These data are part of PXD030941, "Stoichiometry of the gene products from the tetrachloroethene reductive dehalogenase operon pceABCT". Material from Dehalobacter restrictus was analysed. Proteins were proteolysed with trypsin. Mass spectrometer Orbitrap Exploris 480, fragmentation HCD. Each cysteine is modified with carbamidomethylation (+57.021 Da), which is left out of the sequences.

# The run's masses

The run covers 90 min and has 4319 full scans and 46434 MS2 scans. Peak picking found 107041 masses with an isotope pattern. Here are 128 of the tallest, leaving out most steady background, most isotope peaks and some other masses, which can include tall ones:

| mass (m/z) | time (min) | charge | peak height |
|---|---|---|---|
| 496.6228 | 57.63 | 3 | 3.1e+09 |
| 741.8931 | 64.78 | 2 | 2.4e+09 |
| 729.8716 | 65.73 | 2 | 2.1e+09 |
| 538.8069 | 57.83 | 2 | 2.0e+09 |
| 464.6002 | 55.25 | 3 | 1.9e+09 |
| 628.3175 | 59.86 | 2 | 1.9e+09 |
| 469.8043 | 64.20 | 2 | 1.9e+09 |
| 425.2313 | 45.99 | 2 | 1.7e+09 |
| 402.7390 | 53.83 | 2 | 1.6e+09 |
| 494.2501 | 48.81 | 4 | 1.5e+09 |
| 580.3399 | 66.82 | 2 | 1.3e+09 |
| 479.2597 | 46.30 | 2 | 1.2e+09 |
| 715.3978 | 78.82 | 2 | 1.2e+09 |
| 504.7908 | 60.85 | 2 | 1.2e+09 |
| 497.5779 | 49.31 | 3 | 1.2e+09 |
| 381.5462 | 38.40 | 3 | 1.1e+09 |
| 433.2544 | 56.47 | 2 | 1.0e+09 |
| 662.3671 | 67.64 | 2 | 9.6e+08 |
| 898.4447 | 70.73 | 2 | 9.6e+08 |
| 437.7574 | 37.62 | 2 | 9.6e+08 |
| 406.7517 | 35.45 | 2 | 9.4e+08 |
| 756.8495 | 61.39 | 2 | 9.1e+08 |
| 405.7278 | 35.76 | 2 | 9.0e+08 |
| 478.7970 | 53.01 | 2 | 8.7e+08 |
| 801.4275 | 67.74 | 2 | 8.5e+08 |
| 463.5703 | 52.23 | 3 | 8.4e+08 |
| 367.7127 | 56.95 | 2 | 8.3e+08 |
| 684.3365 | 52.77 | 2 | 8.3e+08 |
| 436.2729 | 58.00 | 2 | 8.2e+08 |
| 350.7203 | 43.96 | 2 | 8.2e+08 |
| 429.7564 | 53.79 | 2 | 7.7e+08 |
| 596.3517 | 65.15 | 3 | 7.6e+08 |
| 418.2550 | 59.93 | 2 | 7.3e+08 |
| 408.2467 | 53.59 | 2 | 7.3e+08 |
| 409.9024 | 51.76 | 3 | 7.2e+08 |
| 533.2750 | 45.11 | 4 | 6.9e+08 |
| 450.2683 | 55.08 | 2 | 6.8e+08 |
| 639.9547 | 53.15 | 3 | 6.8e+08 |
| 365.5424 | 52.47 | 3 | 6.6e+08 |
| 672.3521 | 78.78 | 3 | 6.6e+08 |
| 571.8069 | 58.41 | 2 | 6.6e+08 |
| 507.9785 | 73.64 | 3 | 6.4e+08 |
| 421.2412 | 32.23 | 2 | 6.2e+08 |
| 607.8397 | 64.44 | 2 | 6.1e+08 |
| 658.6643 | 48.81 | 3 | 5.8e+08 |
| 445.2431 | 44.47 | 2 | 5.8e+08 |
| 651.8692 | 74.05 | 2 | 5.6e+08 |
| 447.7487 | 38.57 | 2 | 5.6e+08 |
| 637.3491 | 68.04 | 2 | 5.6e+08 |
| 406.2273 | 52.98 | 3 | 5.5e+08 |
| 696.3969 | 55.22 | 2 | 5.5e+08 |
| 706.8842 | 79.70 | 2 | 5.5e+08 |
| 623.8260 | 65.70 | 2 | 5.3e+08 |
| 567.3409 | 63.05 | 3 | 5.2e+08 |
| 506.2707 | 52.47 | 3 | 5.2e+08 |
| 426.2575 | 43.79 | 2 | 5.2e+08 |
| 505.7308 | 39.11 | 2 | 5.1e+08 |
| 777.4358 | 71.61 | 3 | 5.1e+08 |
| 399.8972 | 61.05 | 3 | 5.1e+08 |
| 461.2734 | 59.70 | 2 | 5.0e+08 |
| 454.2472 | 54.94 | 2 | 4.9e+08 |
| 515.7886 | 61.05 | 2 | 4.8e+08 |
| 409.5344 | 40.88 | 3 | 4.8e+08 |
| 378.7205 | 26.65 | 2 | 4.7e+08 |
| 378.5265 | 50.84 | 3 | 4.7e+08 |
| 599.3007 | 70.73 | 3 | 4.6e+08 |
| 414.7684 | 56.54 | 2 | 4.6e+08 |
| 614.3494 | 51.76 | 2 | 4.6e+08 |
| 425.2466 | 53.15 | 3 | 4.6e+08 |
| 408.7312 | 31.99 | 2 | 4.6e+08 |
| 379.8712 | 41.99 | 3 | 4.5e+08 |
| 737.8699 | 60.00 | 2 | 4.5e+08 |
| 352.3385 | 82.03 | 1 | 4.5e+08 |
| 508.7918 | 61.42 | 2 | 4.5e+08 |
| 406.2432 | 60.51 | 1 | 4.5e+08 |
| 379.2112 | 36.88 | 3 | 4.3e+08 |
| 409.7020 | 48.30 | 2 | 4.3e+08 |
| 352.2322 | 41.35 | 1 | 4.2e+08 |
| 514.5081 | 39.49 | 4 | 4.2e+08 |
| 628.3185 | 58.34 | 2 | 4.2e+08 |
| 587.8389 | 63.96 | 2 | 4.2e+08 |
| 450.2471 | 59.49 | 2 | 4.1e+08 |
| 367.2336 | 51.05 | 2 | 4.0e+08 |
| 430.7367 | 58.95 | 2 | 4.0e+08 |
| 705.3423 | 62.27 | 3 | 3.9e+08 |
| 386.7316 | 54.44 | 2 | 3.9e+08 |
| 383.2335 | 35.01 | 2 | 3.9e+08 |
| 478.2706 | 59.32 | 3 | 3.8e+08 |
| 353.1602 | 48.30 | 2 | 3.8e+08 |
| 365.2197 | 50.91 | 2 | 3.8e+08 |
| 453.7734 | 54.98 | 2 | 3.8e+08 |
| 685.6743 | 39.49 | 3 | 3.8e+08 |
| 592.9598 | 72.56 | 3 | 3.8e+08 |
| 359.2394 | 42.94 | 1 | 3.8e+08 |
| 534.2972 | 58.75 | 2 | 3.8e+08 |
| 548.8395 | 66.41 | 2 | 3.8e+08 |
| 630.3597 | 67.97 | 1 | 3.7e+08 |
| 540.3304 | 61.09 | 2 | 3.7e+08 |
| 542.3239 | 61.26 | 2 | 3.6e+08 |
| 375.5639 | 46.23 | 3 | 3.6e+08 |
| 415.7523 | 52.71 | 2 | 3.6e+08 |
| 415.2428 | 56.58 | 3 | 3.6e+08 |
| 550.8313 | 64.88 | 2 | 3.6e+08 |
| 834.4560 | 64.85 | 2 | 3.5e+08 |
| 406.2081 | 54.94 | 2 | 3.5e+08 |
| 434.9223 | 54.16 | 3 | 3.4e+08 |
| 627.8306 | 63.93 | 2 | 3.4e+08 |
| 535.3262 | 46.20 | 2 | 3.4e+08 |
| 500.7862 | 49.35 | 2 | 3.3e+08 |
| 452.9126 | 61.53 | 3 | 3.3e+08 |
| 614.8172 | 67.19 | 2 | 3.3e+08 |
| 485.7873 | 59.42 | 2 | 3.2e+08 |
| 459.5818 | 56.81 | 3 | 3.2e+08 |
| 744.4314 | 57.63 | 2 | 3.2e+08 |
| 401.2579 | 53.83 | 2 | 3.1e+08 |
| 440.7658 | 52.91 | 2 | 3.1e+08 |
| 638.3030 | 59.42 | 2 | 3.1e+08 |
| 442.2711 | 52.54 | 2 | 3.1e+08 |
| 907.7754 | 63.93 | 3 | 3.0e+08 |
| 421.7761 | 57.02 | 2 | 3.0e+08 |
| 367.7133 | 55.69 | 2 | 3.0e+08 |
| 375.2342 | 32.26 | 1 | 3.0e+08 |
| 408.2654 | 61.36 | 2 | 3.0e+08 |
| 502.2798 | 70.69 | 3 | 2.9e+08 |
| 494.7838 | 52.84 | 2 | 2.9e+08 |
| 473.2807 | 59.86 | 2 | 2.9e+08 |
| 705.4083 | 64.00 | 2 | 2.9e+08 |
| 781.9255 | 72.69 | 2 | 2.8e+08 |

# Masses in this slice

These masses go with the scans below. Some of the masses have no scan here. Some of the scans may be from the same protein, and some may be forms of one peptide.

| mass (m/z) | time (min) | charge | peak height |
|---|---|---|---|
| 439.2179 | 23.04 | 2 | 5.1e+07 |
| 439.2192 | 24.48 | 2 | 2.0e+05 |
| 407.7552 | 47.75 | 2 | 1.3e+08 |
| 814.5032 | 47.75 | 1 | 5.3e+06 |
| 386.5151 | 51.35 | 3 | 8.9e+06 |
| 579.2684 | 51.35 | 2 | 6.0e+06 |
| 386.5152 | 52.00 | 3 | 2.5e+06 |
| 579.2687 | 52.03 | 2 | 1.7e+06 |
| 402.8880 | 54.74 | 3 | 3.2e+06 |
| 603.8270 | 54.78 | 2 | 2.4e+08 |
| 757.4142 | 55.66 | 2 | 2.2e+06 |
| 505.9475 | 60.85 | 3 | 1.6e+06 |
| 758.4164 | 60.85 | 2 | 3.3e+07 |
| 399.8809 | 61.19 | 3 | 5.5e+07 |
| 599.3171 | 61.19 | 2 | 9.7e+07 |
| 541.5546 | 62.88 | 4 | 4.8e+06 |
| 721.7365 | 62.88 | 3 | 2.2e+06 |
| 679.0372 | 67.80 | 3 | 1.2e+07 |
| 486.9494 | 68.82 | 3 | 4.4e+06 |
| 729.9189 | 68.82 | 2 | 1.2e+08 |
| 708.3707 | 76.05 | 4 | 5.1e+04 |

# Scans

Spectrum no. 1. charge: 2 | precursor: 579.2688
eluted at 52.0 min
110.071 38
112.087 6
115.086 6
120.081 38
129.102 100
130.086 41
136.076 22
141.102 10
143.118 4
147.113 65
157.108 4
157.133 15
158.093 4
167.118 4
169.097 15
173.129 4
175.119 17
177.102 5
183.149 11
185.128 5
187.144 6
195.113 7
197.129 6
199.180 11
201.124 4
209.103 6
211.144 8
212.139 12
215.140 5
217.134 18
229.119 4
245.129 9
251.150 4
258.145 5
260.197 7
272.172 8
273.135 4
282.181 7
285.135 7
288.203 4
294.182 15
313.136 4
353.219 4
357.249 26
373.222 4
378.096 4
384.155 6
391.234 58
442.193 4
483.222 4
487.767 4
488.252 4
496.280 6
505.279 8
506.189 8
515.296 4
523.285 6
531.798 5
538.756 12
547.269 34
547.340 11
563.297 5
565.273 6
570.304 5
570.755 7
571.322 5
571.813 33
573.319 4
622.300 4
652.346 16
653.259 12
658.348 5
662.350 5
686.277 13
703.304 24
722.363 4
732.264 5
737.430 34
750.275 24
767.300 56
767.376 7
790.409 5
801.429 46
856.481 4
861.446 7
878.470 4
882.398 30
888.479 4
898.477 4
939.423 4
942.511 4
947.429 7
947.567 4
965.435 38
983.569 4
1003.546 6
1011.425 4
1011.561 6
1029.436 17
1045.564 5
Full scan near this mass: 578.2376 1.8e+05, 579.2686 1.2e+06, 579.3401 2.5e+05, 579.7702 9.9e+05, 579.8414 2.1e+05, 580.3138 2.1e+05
Best hit: KMDDYNPFK - 98%
Source protein: Cell division protein FtsZ (ftsZ, A0A857DJR7)
Fragment matches: {"147.113": "y1+", "294.182": "y2+", "391.234": "y3+", "505.279": "y4+", "1029.436": "y8+", "653.259": "b5+", "767.300": "b6+", "384.155": "b6++", "1011.425": "b8+", "129.102": "y1-H2O+", "130.086": "y1-NH3+", "373.222": "y3-H2O+", "488.252": "y4-NH3+", "750.275": "b6-NH3+", "570.755": "p-NH3++", "120.081": "immonium F", "136.076": "immonium Y"}

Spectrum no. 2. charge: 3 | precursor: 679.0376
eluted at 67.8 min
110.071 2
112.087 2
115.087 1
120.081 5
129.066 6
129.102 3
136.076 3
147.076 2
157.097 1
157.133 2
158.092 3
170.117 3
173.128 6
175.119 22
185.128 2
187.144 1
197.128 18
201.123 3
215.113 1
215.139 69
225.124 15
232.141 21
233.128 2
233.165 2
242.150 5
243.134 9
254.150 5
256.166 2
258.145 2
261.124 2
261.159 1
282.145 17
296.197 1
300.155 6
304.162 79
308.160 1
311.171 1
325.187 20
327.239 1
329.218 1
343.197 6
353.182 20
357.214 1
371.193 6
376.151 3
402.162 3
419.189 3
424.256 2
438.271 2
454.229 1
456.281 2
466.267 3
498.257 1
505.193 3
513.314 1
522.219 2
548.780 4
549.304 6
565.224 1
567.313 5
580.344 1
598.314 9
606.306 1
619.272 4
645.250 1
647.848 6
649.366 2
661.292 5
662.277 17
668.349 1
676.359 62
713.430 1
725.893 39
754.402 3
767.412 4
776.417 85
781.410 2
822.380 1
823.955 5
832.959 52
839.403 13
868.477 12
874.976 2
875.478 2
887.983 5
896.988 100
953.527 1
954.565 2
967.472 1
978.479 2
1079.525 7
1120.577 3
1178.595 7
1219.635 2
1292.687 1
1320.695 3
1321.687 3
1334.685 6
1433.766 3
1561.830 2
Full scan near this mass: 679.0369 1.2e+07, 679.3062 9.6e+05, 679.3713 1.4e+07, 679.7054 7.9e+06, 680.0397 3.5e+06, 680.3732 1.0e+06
Best hit: EIGALTVGVVTRPFSFEGR - 50% or ELGALTVGVVTRPFSFEGR - 50%
Source protein: Cell division protein FtsZ (ftsZ, A0A857DJR7)
Fragment matches under the best match: {"175.119": "y1+", "232.141": "y2+", "839.403": "y7+", "498.257": "y8++", "548.780": "y9++", "598.314": "y10++", "647.848": "y11++", "676.359": "y12++", "725.893": "y13++", "776.417": "y14++", "832.959": "y15++", "868.477": "y16++", "896.988": "y17++", "953.527": "y18++", "243.134": "b2+", "300.155": "b3+", "371.193": "b4+", "158.092": "y1-NH3+", "215.113": "y2-NH3+", "822.380": "y7-NH3+", "978.479": "y8-NH3+", "1079.525": "y9-NH3+", "1178.595": "y10-NH3+", "1334.685": "y12-NH3+", "767.412": "y14-H2O++", "823.955": "y15-H2O++", "887.983": "y17-H2O++", "225.124": "b2-H2O+", "282.145": "b3-H2O+", "353.182": "b4-H2O+", "466.267": "b5-H2O+", "567.313": "b6-H2O+", "215.139": "a2+", "343.197": "a4+", "129.066": "int. GA", "129.102": "int. VG-CO", "157.097": "int. VG", "157.133": "int. AL-CO", "173.128": "int. TV-CO", "185.128": "int. AL", "201.123": "int. TV", "242.150": "int. IGA", "256.166": "int. VGV", "258.145": "int. TVG", "357.214": "int. TVGV", "112.087": "immonium R-NH3", "120.081": "immonium F"}

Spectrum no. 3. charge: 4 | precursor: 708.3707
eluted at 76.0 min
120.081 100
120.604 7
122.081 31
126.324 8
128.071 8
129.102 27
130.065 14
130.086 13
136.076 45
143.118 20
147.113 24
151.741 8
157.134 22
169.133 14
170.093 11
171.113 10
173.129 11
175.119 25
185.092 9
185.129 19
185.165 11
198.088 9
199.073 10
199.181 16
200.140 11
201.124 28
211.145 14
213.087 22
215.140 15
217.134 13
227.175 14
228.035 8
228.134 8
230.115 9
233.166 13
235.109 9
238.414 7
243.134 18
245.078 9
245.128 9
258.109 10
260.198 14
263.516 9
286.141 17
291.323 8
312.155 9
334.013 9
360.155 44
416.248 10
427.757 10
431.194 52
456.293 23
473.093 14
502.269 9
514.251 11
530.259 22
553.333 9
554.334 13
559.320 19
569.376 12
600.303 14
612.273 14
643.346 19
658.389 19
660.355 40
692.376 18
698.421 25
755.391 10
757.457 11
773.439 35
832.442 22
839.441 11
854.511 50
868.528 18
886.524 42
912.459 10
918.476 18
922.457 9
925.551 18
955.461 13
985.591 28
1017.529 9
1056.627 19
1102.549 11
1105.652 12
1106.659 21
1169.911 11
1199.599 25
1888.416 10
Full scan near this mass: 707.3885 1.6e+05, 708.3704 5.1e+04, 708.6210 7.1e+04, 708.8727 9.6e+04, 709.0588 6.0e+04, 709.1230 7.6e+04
Best hit: ALLGADMVFVAAGMGGGTGTGAAPVVAEIAR - 90%
Source protein: Cell division protein FtsZ (ftsZ, A0A857DJR7)
Fragment matches: {"175.119": "y1+", "559.320": "y5+", "658.389": "y6+", "757.457": "y7+", "854.511": "y8+", "427.757": "y8++", "925.551": "y9+", "185.129": "b2+", "918.476": "b9+", "157.134": "a2+", "230.115": "int. TGA", "120.081": "immonium F"}

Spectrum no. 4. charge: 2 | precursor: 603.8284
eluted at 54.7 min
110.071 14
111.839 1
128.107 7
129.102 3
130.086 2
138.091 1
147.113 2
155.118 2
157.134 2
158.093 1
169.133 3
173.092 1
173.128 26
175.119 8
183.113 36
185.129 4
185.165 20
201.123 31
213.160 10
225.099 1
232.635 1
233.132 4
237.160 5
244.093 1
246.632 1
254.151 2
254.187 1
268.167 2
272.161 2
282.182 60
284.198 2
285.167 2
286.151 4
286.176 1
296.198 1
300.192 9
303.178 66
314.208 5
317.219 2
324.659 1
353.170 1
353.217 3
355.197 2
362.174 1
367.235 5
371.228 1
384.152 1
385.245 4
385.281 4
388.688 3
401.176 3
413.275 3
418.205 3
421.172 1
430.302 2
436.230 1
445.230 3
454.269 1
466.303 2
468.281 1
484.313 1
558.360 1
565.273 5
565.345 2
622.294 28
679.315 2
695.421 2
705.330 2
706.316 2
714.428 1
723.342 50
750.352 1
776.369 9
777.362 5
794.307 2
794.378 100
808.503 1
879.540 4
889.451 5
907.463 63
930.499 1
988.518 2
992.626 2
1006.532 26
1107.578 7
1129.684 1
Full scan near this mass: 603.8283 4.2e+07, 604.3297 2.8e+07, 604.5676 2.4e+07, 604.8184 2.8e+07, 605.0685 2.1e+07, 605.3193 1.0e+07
Best hit: VTVIATGFDQR - 99%
Source protein: Cell division protein FtsZ (ftsZ, A0A857DJR7)
Fragment matches: {"175.119": "y1+", "303.178": "y2+", "418.205": "y3+", "565.273": "y4+", "622.294": "y5+", "723.342": "y6+", "362.174": "y6++", "794.378": "y7+", "907.463": "y8+", "1006.532": "y9+", "1107.578": "y10+", "201.123": "b2+", "300.192": "b3+", "413.275": "b4+", "484.313": "b5+", "158.093": "y1-NH3+", "285.167": "y2-H2O+", "286.151": "y2-NH3+", "401.176": "y3-NH3+", "705.330": "y6-H2O+", "706.316": "y6-NH3+", "353.170": "y6-H2O++", "776.369": "y7-H2O+", "388.688": "y7-H2O++", "889.451": "y8-H2O+", "445.230": "y8-H2O++", "988.518": "y9-H2O+", "183.113": "b2-H2O+", "282.182": "b3-H2O+", "466.303": "b5-H2O+", "173.128": "a2+", "385.281": "a4+", "157.134": "int. IA-CO", "173.092": "int. AT", "185.129": "int. IA", "185.165": "int. VI-CO", "213.160": "int. VI", "244.093": "int. DQ", "268.167": "int. IAT-H2O", "284.198": "int. VIA", "286.176": "int. IAT", "296.198": "int. TVI-H2O", "314.208": "int. TVI", "385.245": "int. TVIA", "421.172": "int. TGFD"}

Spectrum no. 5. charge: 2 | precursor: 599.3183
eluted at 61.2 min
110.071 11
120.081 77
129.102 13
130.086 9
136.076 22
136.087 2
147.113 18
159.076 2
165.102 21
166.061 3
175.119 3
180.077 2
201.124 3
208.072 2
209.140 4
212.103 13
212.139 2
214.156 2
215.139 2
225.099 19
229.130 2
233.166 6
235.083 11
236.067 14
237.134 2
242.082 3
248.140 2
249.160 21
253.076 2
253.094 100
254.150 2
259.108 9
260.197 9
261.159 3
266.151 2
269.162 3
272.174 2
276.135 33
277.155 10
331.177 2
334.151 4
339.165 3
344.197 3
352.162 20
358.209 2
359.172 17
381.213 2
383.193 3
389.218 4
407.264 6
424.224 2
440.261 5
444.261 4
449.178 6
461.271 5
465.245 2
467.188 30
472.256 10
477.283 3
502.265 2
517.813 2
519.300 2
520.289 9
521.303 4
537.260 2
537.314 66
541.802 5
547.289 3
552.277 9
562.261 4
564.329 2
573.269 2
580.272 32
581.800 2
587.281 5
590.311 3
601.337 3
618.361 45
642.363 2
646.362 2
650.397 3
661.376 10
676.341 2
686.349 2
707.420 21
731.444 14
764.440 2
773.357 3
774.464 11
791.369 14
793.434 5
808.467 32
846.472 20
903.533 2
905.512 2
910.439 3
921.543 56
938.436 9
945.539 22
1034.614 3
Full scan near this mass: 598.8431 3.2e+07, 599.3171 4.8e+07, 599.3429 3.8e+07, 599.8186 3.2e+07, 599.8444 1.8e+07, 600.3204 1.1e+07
Best hit: DHVDIPNFLK - 99%
Source protein: Cell division protein FtsZ (ftsZ, A0A857DJR7)
Fragment matches: {"147.113": "y1+", "260.197": "y2+", "407.264": "y3+", "521.303": "y4+", "618.361": "y5+", "731.444": "y6+", "846.472": "y7+", "945.539": "y8+", "541.802": "y9++", "253.094": "b2+", "352.162": "b3+", "467.188": "b4+", "580.272": "b5+", "339.165": "b6++", "791.369": "b7+", "938.436": "b8+", "129.102": "y1-H2O+", "130.086": "y1-NH3+", "601.337": "y5-NH3+", "235.083": "b2-H2O+", "334.151": "b3-H2O+", "449.178": "b4-H2O+", "562.261": "b5-H2O+", "773.357": "b7-H2O+", "225.099": "a2+", "552.277": "a5+", "910.439": "a8+", "590.311": "p-H2O++", "209.140": "int. HV-CO", "212.103": "int. PN", "233.166": "int. FL-CO", "237.134": "int. HV", "261.159": "int. FL", "359.172": "int. PNF", "465.245": "int. HVDI", "472.256": "int. IPNF", "110.071": "immonium H", "120.081": "immonium F"}
Probably co-isolated: FQLTGIPPAPR, 2+, precursor 598.84. Ions: y1+ 175.119, b2+ 276.135, b3+ 389.218, y4+ 440.261, y5+ 537.314, b5+ 547.289, y6+ 650.397, y7+ 707.420, y8+ 808.467

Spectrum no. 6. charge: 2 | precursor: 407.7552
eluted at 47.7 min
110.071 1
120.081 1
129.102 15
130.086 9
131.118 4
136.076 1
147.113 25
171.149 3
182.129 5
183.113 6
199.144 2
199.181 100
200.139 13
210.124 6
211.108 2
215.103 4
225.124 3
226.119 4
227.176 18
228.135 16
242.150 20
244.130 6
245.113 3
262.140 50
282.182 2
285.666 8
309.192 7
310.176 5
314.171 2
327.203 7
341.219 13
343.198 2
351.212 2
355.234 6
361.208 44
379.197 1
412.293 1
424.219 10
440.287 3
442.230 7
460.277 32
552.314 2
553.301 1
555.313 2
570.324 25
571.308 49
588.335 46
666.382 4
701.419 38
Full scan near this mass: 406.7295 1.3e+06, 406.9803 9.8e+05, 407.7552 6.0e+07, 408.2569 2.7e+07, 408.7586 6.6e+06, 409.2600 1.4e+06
Best hit: LLQVVDK - 95%
Source protein: Cell division protein FtsZ (ftsZ, A0A857DJR7)
Fragment matches: {"147.113": "y1+", "262.140": "y2+", "361.208": "y3+", "460.277": "y4+", "588.335": "y5+", "701.419": "y6+", "351.212": "y6++", "227.176": "b2+", "355.234": "b3+", "129.102": "y1-H2O+", "130.086": "y1-NH3+", "244.130": "y2-H2O+", "245.113": "y2-NH3+", "343.198": "y3-H2O+", "570.324": "y5-H2O+", "571.308": "y5-NH3+", "285.666": "y5-H2O++", "199.181": "a2+", "171.149": "int. VV-CO", "199.144": "int. VV", "200.139": "int. QV-CO", "215.103": "int. VD", "228.135": "int. QV", "242.150": "int. LQ", "314.171": "int. VVD", "327.203": "int. QVV", "341.219": "int. LQV", "440.287": "int. LQVV", "442.230": "int. QVVD"}

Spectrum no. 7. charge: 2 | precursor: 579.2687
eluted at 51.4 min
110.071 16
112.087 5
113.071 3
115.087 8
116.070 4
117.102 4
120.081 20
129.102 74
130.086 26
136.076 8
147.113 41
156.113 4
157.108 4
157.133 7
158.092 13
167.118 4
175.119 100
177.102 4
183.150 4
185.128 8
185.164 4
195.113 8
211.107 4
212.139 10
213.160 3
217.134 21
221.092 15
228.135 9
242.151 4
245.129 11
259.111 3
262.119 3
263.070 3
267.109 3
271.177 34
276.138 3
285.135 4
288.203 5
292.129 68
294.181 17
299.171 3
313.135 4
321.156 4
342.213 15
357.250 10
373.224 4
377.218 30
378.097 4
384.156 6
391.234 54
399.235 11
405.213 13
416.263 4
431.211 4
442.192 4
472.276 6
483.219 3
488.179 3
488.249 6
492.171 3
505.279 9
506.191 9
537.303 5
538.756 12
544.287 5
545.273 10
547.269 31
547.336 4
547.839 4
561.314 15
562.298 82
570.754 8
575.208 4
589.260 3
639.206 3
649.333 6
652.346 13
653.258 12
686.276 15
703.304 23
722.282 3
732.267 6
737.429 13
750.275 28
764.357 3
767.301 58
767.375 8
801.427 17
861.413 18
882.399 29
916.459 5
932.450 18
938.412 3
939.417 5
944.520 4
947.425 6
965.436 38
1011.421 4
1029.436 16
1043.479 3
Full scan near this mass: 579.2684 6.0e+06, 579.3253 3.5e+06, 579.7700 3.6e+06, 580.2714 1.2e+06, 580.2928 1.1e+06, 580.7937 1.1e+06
The same precursor as scan 1. Recurring here: that scan's b6+, b6++, b8+, y1+, y2+, y3+, y4+ and y8+.
Best hit: KMDDYNPFK - 98%
Source protein: Cell division protein FtsZ (ftsZ, A0A857DJR7)
Fragment matches: {"147.113": "y1+", "294.181": "y2+", "391.234": "y3+", "505.279": "y4+", "1029.436": "y8+", "653.258": "b5+", "767.301": "b6+", "384.156": "b6++", "1011.421": "b8+", "129.102": "y1-H2O+", "130.086": "y1-NH3+", "373.224": "y3-H2O+", "488.249": "y4-NH3+", "750.275": "b6-NH3+", "570.754": "p-NH3++", "120.081": "immonium F", "136.076": "immonium Y"}

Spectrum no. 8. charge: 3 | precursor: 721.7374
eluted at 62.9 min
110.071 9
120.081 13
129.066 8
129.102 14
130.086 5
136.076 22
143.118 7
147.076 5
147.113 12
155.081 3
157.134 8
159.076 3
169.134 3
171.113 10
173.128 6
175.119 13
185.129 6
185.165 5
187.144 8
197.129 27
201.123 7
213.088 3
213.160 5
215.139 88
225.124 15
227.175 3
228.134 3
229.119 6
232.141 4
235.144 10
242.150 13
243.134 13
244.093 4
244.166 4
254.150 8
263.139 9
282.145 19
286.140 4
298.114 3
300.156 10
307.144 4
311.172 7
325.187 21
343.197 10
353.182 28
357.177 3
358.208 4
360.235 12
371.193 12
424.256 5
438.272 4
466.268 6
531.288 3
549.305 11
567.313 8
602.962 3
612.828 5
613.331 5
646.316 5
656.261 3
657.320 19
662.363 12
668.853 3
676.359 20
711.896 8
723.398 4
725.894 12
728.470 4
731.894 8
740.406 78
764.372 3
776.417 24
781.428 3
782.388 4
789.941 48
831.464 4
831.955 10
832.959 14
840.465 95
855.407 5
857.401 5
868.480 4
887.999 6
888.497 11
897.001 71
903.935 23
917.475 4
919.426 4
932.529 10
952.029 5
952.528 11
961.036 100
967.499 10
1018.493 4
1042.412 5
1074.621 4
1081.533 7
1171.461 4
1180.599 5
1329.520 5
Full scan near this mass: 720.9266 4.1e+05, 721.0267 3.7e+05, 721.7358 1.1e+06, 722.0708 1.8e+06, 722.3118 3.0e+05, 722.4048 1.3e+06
Best hit: EIGALTVGVVTRPFSFEGRK - 50% or ELGALTVGVVTRPFSFEGRK - 50%
Source protein: Cell division protein FtsZ (ftsZ, A0A857DJR7)
Fragment matches under the best match: {"147.113": "y1+", "360.235": "y3+", "967.499": "y8+", "612.828": "y10++", "662.363": "y11++", "711.896": "y12++", "740.406": "y13++", "789.941": "y14++", "840.465": "y15++", "897.001": "y16++", "932.529": "y17++", "961.036": "y18++", "243.134": "b2+", "300.156": "b3+", "371.193": "b4+", "129.102": "y1-H2O+", "130.086": "y1-NH3+", "731.894": "y13-NH3++", "781.428": "y14-NH3++", "831.464": "y15-H2O++", "831.955": "y15-NH3++", "887.999": "y16-H2O++", "888.497": "y16-NH3++", "952.029": "y18-H2O++", "952.528": "y18-NH3++", "225.124": "b2-H2O+", "282.145": "b3-H2O+", "353.182": "b4-H2O+", "466.268": "b5-H2O+", "567.313": "b6-H2O+", "723.398": "b8-H2O+", "215.139": "a2+", "343.197": "a4+", "129.066": "int. GA", "143.118": "int. IG-CO", "157.134": "int. AL-CO", "171.113": "int. IG", "173.128": "int. TV-CO", "185.129": "int. AL", "201.123": "int. TV", "242.150": "int. IGA", "120.081": "immonium F", "613.331": "y10++ iso1"}

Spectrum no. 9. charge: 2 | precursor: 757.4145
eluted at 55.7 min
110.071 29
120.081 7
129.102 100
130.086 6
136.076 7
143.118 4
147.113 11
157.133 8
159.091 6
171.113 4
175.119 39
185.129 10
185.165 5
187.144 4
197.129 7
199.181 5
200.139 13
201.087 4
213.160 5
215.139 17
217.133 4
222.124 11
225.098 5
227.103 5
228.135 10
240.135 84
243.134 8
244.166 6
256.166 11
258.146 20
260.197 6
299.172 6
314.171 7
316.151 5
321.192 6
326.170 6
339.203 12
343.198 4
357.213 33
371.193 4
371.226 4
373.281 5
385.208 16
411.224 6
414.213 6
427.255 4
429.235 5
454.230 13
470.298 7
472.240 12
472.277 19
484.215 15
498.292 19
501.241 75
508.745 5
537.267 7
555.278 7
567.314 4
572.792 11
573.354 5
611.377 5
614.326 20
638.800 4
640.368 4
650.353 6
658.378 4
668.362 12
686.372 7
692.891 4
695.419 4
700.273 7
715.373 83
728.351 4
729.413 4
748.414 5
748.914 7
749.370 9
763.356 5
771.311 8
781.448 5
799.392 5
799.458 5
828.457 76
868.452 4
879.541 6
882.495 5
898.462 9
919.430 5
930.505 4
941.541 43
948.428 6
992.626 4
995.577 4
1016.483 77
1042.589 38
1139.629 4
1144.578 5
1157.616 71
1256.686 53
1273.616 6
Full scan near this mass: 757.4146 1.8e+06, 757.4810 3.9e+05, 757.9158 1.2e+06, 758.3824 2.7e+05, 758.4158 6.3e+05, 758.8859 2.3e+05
Best hit: EKVDTLITIPNDR - 99%
Source protein: Cell division protein FtsZ (ftsZ, A0A857DJR7)
Fragment matches: {"175.119": "y1+", "501.241": "y4+", "614.326": "y5+", "715.373": "y6+", "828.457": "y7+", "941.541": "y8+", "1042.589": "y9+", "1157.616": "y10+", "1256.686": "y11+", "692.891": "y12++", "258.146": "b2+", "357.213": "b3+", "472.240": "b4+", "686.372": "b6+", "799.458": "b7+", "484.215": "y4-NH3+", "240.135": "b2-H2O+", "339.203": "b3-H2O+", "454.230": "b4-H2O+", "555.278": "b5-H2O+", "668.362": "b6-H2O+", "781.448": "b7-H2O+", "882.495": "b8-H2O+", "995.577": "b9-H2O+", "498.292": "b9-H2O++", "658.378": "a6+", "748.414": "p-H2O++", "187.144": "int. TL-CO", "197.129": "int. TL-H2O", "215.139": "int. TL", "316.151": "int. VDT", "343.198": "int. KVD", "429.235": "int. VDTL", "748.914": "p-H2O++ iso1"}

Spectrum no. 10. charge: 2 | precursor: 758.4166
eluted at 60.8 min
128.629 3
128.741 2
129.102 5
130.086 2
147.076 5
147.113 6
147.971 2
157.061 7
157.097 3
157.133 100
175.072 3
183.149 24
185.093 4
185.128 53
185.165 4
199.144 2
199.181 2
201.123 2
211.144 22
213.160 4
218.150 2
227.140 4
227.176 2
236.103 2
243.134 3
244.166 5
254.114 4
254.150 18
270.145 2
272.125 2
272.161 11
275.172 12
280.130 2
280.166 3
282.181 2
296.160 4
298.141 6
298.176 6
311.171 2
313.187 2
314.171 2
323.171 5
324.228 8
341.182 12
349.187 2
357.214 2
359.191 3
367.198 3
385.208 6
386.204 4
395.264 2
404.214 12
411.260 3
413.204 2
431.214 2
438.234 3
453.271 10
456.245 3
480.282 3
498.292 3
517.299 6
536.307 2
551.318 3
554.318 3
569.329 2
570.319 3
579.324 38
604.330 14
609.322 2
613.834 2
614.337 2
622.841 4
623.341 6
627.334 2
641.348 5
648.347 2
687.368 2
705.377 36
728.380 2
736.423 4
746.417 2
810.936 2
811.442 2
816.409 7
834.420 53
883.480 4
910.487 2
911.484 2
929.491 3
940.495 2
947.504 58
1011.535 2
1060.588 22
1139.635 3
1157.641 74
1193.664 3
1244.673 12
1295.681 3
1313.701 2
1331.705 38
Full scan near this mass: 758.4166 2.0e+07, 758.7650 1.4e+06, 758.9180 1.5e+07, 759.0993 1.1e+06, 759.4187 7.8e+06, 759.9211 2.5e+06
Best hit: AISSPLLETSIEGAK - 99%
Source protein: Cell division protein FtsZ (ftsZ, A0A857DJR7)
Fragment matches: {"147.113": "y1+", "218.150": "y2+", "275.172": "y3+", "404.214": "y4+", "517.299": "y5+", "604.330": "y6+", "705.377": "y7+", "834.420": "y8+", "947.504": "y9+", "1060.588": "y10+", "1157.641": "y11+", "579.324": "y11++", "1244.673": "y12+", "622.841": "y12++", "1331.705": "y13+", "185.128": "b2+", "272.161": "b3+", "359.191": "b4+", "456.245": "b5+", "569.329": "b6+", "129.102": "y1-H2O+", "130.086": "y1-NH3+", "201.123": "y2-NH3+", "386.204": "y4-H2O+", "687.368": "y7-H2O+", "816.409": "y8-H2O+", "929.491": "y9-H2O+", "1139.635": "y11-H2O+", "570.319": "y11-H2O++", "613.834": "y12-H2O++", "1313.701": "y13-H2O+", "254.150": "b3-H2O+", "341.182": "b4-H2O+", "438.234": "b5-H2O+", "551.318": "b6-H2O+", "157.133": "a2+", "244.166": "a3+", "147.076": "int. SS-CO", "157.061": "int. SS-H2O", "157.097": "int. SP-CO", "175.072": "int. SS", "183.149": "int. PL-CO", "185.093": "int. SP", "199.181": "int. LL-CO", "211.144": "int. PL", "227.176": "int. LL", "243.134": "int. LE", "254.114": "int. SSP-H2O", "272.125": "int. SSP", "280.166": "int. SPL-H2O", "298.176": "int. SPL", "324.228": "int. PLL", "385.208": "int. ISSP", "411.260": "int. SPLL", "431.214": "int. LETS", "453.271": "int. PLLE", "554.318": "int. PLLET", "641.348": "int. PLLETS", "614.337": "y12-H2O++ iso1", "623.341": "y12++ iso1"}

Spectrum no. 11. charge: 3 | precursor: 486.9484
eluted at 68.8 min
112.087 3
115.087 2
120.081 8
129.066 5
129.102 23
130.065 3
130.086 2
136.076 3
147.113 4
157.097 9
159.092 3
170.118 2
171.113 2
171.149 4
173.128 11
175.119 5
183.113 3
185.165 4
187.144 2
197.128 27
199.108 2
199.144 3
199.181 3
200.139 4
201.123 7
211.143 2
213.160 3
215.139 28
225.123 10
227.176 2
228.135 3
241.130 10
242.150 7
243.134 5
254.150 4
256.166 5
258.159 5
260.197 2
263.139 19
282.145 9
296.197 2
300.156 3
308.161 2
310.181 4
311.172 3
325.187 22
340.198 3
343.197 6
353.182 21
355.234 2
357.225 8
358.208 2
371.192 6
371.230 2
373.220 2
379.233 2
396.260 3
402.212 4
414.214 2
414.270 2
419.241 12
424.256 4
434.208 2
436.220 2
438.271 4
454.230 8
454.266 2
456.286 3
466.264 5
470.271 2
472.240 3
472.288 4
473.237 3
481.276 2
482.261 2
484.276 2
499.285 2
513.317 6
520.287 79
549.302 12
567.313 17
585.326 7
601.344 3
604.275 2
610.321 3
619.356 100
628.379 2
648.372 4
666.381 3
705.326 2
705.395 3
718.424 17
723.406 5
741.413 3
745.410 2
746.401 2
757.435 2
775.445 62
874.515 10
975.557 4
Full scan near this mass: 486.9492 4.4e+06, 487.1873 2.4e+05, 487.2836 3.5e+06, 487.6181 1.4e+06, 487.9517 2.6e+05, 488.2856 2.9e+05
Best hit: EIGALTVGVVTRPF - 50% or ELGALTVGVVTRPF - 50%
Source protein: Cell division protein FtsZ (ftsZ, A0A857DJR7)
Fragment matches under the best match: {"263.139": "y2+", "419.241": "y3+", "520.287": "y4+", "619.356": "y5+", "310.181": "y5++", "718.424": "y6+", "775.445": "y7+", "874.515": "y8+", "975.557": "y9+", "243.134": "b2+", "300.156": "b3+", "371.192": "b4+", "484.276": "b5+", "585.326": "b6+", "741.413": "b8+", "402.212": "y3-NH3+", "601.344": "y5-H2O+", "757.435": "y7-H2O+", "225.123": "b2-H2O+", "282.145": "b3-H2O+", "353.182": "b4-H2O+", "466.264": "b5-H2O+", "567.313": "b6-H2O+", "666.381": "b7-H2O+", "723.406": "b8-H2O+", "215.139": "a2+", "343.197": "a4+", "481.276": "p-NH3+++", "129.066": "int. GA", "129.102": "int. VG-CO", "157.097": "int. VG", "171.113": "int. IG", "171.149": "int. VV-CO", "173.128": "int. TV-CO", "183.113": "int. TV-H2O", "199.144": "int. VV", "201.123": "int. TV", "242.150": "int. IGA", "256.166": "int. VGV", "355.234": "int. IGAL", "357.225": "int. VTR", "371.230": "int. LTVG", "112.087": "immonium R-NH3", "120.081": "immonium F"}

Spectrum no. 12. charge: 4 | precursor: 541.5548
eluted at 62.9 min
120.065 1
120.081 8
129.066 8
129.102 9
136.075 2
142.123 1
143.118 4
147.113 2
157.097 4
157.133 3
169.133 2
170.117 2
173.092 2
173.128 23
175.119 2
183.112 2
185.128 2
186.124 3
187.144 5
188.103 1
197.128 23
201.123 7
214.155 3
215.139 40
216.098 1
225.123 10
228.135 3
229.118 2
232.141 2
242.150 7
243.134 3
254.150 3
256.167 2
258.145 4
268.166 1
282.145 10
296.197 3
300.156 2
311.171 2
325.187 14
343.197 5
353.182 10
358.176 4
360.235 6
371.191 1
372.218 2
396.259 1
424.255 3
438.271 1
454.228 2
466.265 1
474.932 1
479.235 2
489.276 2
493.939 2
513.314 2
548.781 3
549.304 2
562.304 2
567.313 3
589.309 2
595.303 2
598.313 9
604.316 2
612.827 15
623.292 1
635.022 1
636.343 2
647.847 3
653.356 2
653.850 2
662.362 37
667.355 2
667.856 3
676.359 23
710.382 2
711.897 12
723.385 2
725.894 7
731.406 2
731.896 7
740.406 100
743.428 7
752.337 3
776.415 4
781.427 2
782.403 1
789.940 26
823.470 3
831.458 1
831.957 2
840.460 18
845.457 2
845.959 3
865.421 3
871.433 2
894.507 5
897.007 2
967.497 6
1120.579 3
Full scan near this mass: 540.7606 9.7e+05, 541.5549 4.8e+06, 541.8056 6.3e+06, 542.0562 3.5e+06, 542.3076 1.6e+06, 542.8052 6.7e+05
Best hit: EIGALTVGVVTRPFSFEGRK - 50% or ELGALTVGVVTRPFSFEGRK - 50%
Source protein: Cell division protein FtsZ (ftsZ, A0A857DJR7)
Fragment matches under the best match: {"147.113": "y1+", "360.235": "y3+", "489.276": "y4+", "636.343": "y5+", "967.497": "y8+", "562.304": "y9++", "612.827": "y10++", "662.362": "y11++", "711.897": "y12++", "474.932": "y12+++", "740.406": "y13++", "493.939": "y13+++", "789.940": "y14++", "840.460": "y15++", "897.007": "y16++", "243.134": "b2+", "300.156": "b3+", "371.191": "b4+", "129.102": "y1-H2O+", "604.316": "y10-NH3++", "653.356": "y11-H2O++", "653.850": "y11-NH3++", "731.406": "y13-H2O++", "731.896": "y13-NH3++", "781.427": "y14-NH3++", "831.458": "y15-H2O++", "831.957": "y15-NH3++", "225.123": "b2-H2O+", "282.145": "b3-H2O+", "353.182": "b4-H2O+", "466.265": "b5-H2O+", "567.313": "b6-H2O+", "215.139": "a2+", "343.197": "a4+", "129.066": "int. GA", "157.097": "int. VG", "157.133": "int. AL-CO", "173.128": "int. TV-CO", "183.112": "int. TV-H2O", "185.128": "int. AL", "201.123": "int. TV", "242.150": "int. IGA", "256.167": "int. VGV", "258.145": "int. TVG", "120.081": "immonium F"}

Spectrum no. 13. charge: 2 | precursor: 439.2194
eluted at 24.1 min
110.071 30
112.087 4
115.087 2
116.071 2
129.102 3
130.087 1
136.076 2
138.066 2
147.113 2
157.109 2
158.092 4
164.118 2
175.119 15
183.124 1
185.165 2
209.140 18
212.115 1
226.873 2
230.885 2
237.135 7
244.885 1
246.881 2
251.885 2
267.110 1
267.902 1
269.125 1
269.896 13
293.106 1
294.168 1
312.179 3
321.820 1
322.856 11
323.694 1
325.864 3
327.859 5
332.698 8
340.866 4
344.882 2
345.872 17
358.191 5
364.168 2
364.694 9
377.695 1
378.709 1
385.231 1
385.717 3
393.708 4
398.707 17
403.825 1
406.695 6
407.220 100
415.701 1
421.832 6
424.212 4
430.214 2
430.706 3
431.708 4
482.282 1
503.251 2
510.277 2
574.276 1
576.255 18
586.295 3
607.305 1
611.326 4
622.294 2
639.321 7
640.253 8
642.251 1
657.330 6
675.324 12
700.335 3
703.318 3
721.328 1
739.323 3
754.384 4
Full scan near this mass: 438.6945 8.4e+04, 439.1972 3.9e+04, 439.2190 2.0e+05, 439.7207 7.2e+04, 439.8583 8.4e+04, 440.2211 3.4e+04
Best hit: RAM(ox)QAER - 90%
Source protein: Cell division protein FtsZ (ftsZ, A0A857DJR7)
Fragment matches: {"175.119": "y1+", "503.251": "y4+", "721.328": "y6+", "574.276": "b5+", "703.318": "b6+", "157.109": "y1-H2O+", "158.092": "y1-NH3+", "586.295": "y5-CH4SO+", "657.330": "y6-CH4SO+", "510.277": "b5-CH4SO+", "639.321": "b6-CH4SO+", "675.324": "a6+", "407.220": "p-CH4SO++", "430.214": "p-H2O++", "430.706": "p-NH3++", "112.087": "immonium R-NH3"}

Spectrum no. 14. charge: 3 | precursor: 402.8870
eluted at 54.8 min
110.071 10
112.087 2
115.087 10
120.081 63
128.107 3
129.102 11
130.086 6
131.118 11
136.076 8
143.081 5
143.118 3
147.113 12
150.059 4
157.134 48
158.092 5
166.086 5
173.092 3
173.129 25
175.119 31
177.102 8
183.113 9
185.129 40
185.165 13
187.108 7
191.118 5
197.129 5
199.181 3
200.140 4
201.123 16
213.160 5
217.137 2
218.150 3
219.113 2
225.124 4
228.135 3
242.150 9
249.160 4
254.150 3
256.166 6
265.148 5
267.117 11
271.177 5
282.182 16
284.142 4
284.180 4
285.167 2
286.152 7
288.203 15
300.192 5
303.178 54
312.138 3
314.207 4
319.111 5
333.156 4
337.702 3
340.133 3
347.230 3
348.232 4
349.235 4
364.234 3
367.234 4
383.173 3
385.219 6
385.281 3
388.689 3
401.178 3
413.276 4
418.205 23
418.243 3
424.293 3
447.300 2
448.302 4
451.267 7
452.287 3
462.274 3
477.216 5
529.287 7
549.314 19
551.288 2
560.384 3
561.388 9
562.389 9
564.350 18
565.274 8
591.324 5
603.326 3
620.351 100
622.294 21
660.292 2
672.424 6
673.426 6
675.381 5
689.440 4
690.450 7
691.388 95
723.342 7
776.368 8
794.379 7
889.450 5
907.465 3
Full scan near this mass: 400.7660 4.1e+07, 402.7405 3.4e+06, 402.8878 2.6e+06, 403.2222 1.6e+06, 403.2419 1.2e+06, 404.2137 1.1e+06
The same neutral mass as scan 4, at another charge and at about the same time. Recurring here: that scan's y1+, y2+, y3+, y4+, y5+, y6+, y7+ and y8+.
Best hit: VTVIATGFDQR - 99%
Source protein: Cell division protein FtsZ (ftsZ, A0A857DJR7)
Fragment matches: {"175.119": "y1+", "303.178": "y2+", "418.205": "y3+", "565.274": "y4+", "622.294": "y5+", "723.342": "y6+", "794.379": "y7+", "907.465": "y8+", "201.123": "b2+", "300.192": "b3+", "413.276": "b4+", "158.092": "y1-NH3+", "285.167": "y2-H2O+", "286.152": "y2-NH3+", "401.178": "y3-NH3+", "776.368": "y7-H2O+", "388.689": "y7-H2O++", "889.450": "y8-H2O+", "183.113": "b2-H2O+", "282.182": "b3-H2O+", "173.129": "a2+", "385.281": "a4+", "314.207": "int. TVI", "112.087": "immonium R-NH3", "120.081": "immonium F"}

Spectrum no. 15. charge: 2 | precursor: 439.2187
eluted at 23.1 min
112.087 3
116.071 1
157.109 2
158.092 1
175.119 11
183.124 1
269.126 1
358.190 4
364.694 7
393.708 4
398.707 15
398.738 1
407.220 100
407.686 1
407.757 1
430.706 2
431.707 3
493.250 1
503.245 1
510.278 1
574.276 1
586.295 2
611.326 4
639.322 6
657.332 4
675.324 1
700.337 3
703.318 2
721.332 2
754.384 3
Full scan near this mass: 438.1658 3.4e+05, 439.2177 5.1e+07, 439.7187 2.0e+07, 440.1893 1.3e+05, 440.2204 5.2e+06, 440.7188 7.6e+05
The same precursor as scan 13. Recurring here: that scan's b5+, b6+, y1+ and y6+.
Best hit: RAM(ox)QAER - 90%
Source protein: Cell division protein FtsZ (ftsZ, A0A857DJR7)
Fragment matches: {"175.119": "y1+", "721.332": "y6+", "503.245": "b4+", "574.276": "b5+", "703.318": "b6+", "157.109": "y1-H2O+", "158.092": "y1-NH3+", "586.295": "y5-CH4SO+", "657.332": "y6-CH4SO+", "510.278": "b5-CH4SO+", "639.322": "b6-CH4SO+", "675.324": "a6+", "407.220": "p-CH4SO++", "430.706": "p-NH3++", "112.087": "immonium R-NH3"}

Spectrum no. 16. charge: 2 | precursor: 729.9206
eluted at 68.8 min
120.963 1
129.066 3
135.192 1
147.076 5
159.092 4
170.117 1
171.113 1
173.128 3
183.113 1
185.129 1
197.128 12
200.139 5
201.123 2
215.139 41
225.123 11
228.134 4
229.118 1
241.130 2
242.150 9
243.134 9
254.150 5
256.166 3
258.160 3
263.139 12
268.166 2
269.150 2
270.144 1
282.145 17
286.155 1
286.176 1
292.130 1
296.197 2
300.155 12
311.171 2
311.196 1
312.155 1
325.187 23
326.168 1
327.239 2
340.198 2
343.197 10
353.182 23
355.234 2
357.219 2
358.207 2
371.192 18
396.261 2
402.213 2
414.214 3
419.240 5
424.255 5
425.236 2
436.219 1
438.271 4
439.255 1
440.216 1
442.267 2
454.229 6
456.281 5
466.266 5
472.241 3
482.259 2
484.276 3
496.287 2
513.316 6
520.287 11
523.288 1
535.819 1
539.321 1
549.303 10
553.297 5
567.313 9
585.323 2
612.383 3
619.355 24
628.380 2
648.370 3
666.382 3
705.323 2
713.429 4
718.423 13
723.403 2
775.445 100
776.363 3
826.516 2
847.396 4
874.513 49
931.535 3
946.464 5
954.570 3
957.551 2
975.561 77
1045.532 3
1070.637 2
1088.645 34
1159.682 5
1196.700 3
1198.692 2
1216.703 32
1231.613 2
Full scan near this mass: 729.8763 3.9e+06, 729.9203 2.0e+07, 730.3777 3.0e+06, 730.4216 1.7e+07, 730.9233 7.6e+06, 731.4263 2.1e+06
Best hit: EIGALTVGVVTRPF - 50% or ELGALTVGVVTRPF - 50%
Source protein: Cell division protein FtsZ (ftsZ, A0A857DJR7)
Fragment matches under the best match: {"263.139": "y2+", "419.240": "y3+", "520.287": "y4+", "619.355": "y5+", "718.423": "y6+", "775.445": "y7+", "874.513": "y8+", "975.561": "y9+", "1088.645": "y10+", "1159.682": "y11+", "1216.703": "y12+", "243.134": "b2+", "300.155": "b3+", "371.192": "b4+", "484.276": "b5+", "585.323": "b6+", "1196.700": "b12+", "402.213": "y3-NH3+", "957.551": "y9-H2O+", "1070.637": "y10-H2O+", "535.819": "y10-H2O++", "1198.692": "y12-H2O+", "225.123": "b2-H2O+", "282.145": "b3-H2O+", "353.182": "b4-H2O+", "466.266": "b5-H2O+", "567.313": "b6-H2O+", "666.382": "b7-H2O+", "723.403": "b8-H2O+", "215.139": "a2+", "343.197": "a4+", "456.281": "a5+", "129.066": "int. GA", "171.113": "int. IG", "173.128": "int. TV-CO", "183.113": "int. TV-H2O", "185.129": "int. AL", "201.123": "int. TV", "242.150": "int. IGA", "256.166": "int. VGV", "268.166": "int. ALT-H2O", "286.176": "int. ALT", "355.234": "int. IGAL"}

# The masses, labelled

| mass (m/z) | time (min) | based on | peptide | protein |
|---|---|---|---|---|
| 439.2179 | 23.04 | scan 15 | RAM(ox)QAER | ftsZ |
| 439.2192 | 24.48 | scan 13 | RAM(ox)QAER | ftsZ |
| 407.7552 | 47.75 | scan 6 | LLQVVDK | ftsZ |
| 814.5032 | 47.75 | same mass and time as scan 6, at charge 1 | LLQVVDK | ftsZ |
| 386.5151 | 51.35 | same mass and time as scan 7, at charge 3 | KMDDYNPFK | ftsZ |
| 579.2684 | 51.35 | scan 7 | KMDDYNPFK | ftsZ |
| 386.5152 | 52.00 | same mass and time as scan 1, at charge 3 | KMDDYNPFK | ftsZ |
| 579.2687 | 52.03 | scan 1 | KMDDYNPFK | ftsZ |
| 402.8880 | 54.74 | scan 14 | VTVIATGFDQR | ftsZ |
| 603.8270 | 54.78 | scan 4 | VTVIATGFDQR | ftsZ |
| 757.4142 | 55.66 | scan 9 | EKVDTLITIPNDR | ftsZ |
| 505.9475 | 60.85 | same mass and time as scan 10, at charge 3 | AISSPLLETSIEGAK | ftsZ |
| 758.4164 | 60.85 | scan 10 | AISSPLLETSIEGAK | ftsZ |
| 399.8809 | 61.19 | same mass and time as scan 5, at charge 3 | DHVDIPNFLK | ftsZ |
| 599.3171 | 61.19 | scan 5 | DHVDIPNFLK | ftsZ |
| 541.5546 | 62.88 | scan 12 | EIGALTVGVVTRPFSFEGRK (I or L uncertain) | ftsZ |
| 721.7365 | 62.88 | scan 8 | EIGALTVGVVTRPFSFEGRK (I or L uncertain) | ftsZ |
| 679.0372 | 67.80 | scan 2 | EIGALTVGVVTRPFSFEGR (I or L uncertain) | ftsZ |
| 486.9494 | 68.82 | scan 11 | EIGALTVGVVTRPF (I or L uncertain) | ftsZ |
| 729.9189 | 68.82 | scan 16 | EIGALTVGVVTRPF (I or L uncertain) | ftsZ |
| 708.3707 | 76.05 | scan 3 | ALLGADMVFVAAGMGGGTGTGAAPVVAEIAR | ftsZ |

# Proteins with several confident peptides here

- Scans 1, 2, 3, 4, 5, 6, 7, 8, 9, 10, 11, 12, 13, 14, 15 and 16: 11 peptides of Cell division protein FtsZ (ftsZ, A0A857DJR7). These scans cover residues 92-149, 156-175, 244-258, 308-318 and 333-351 of its 354 residues.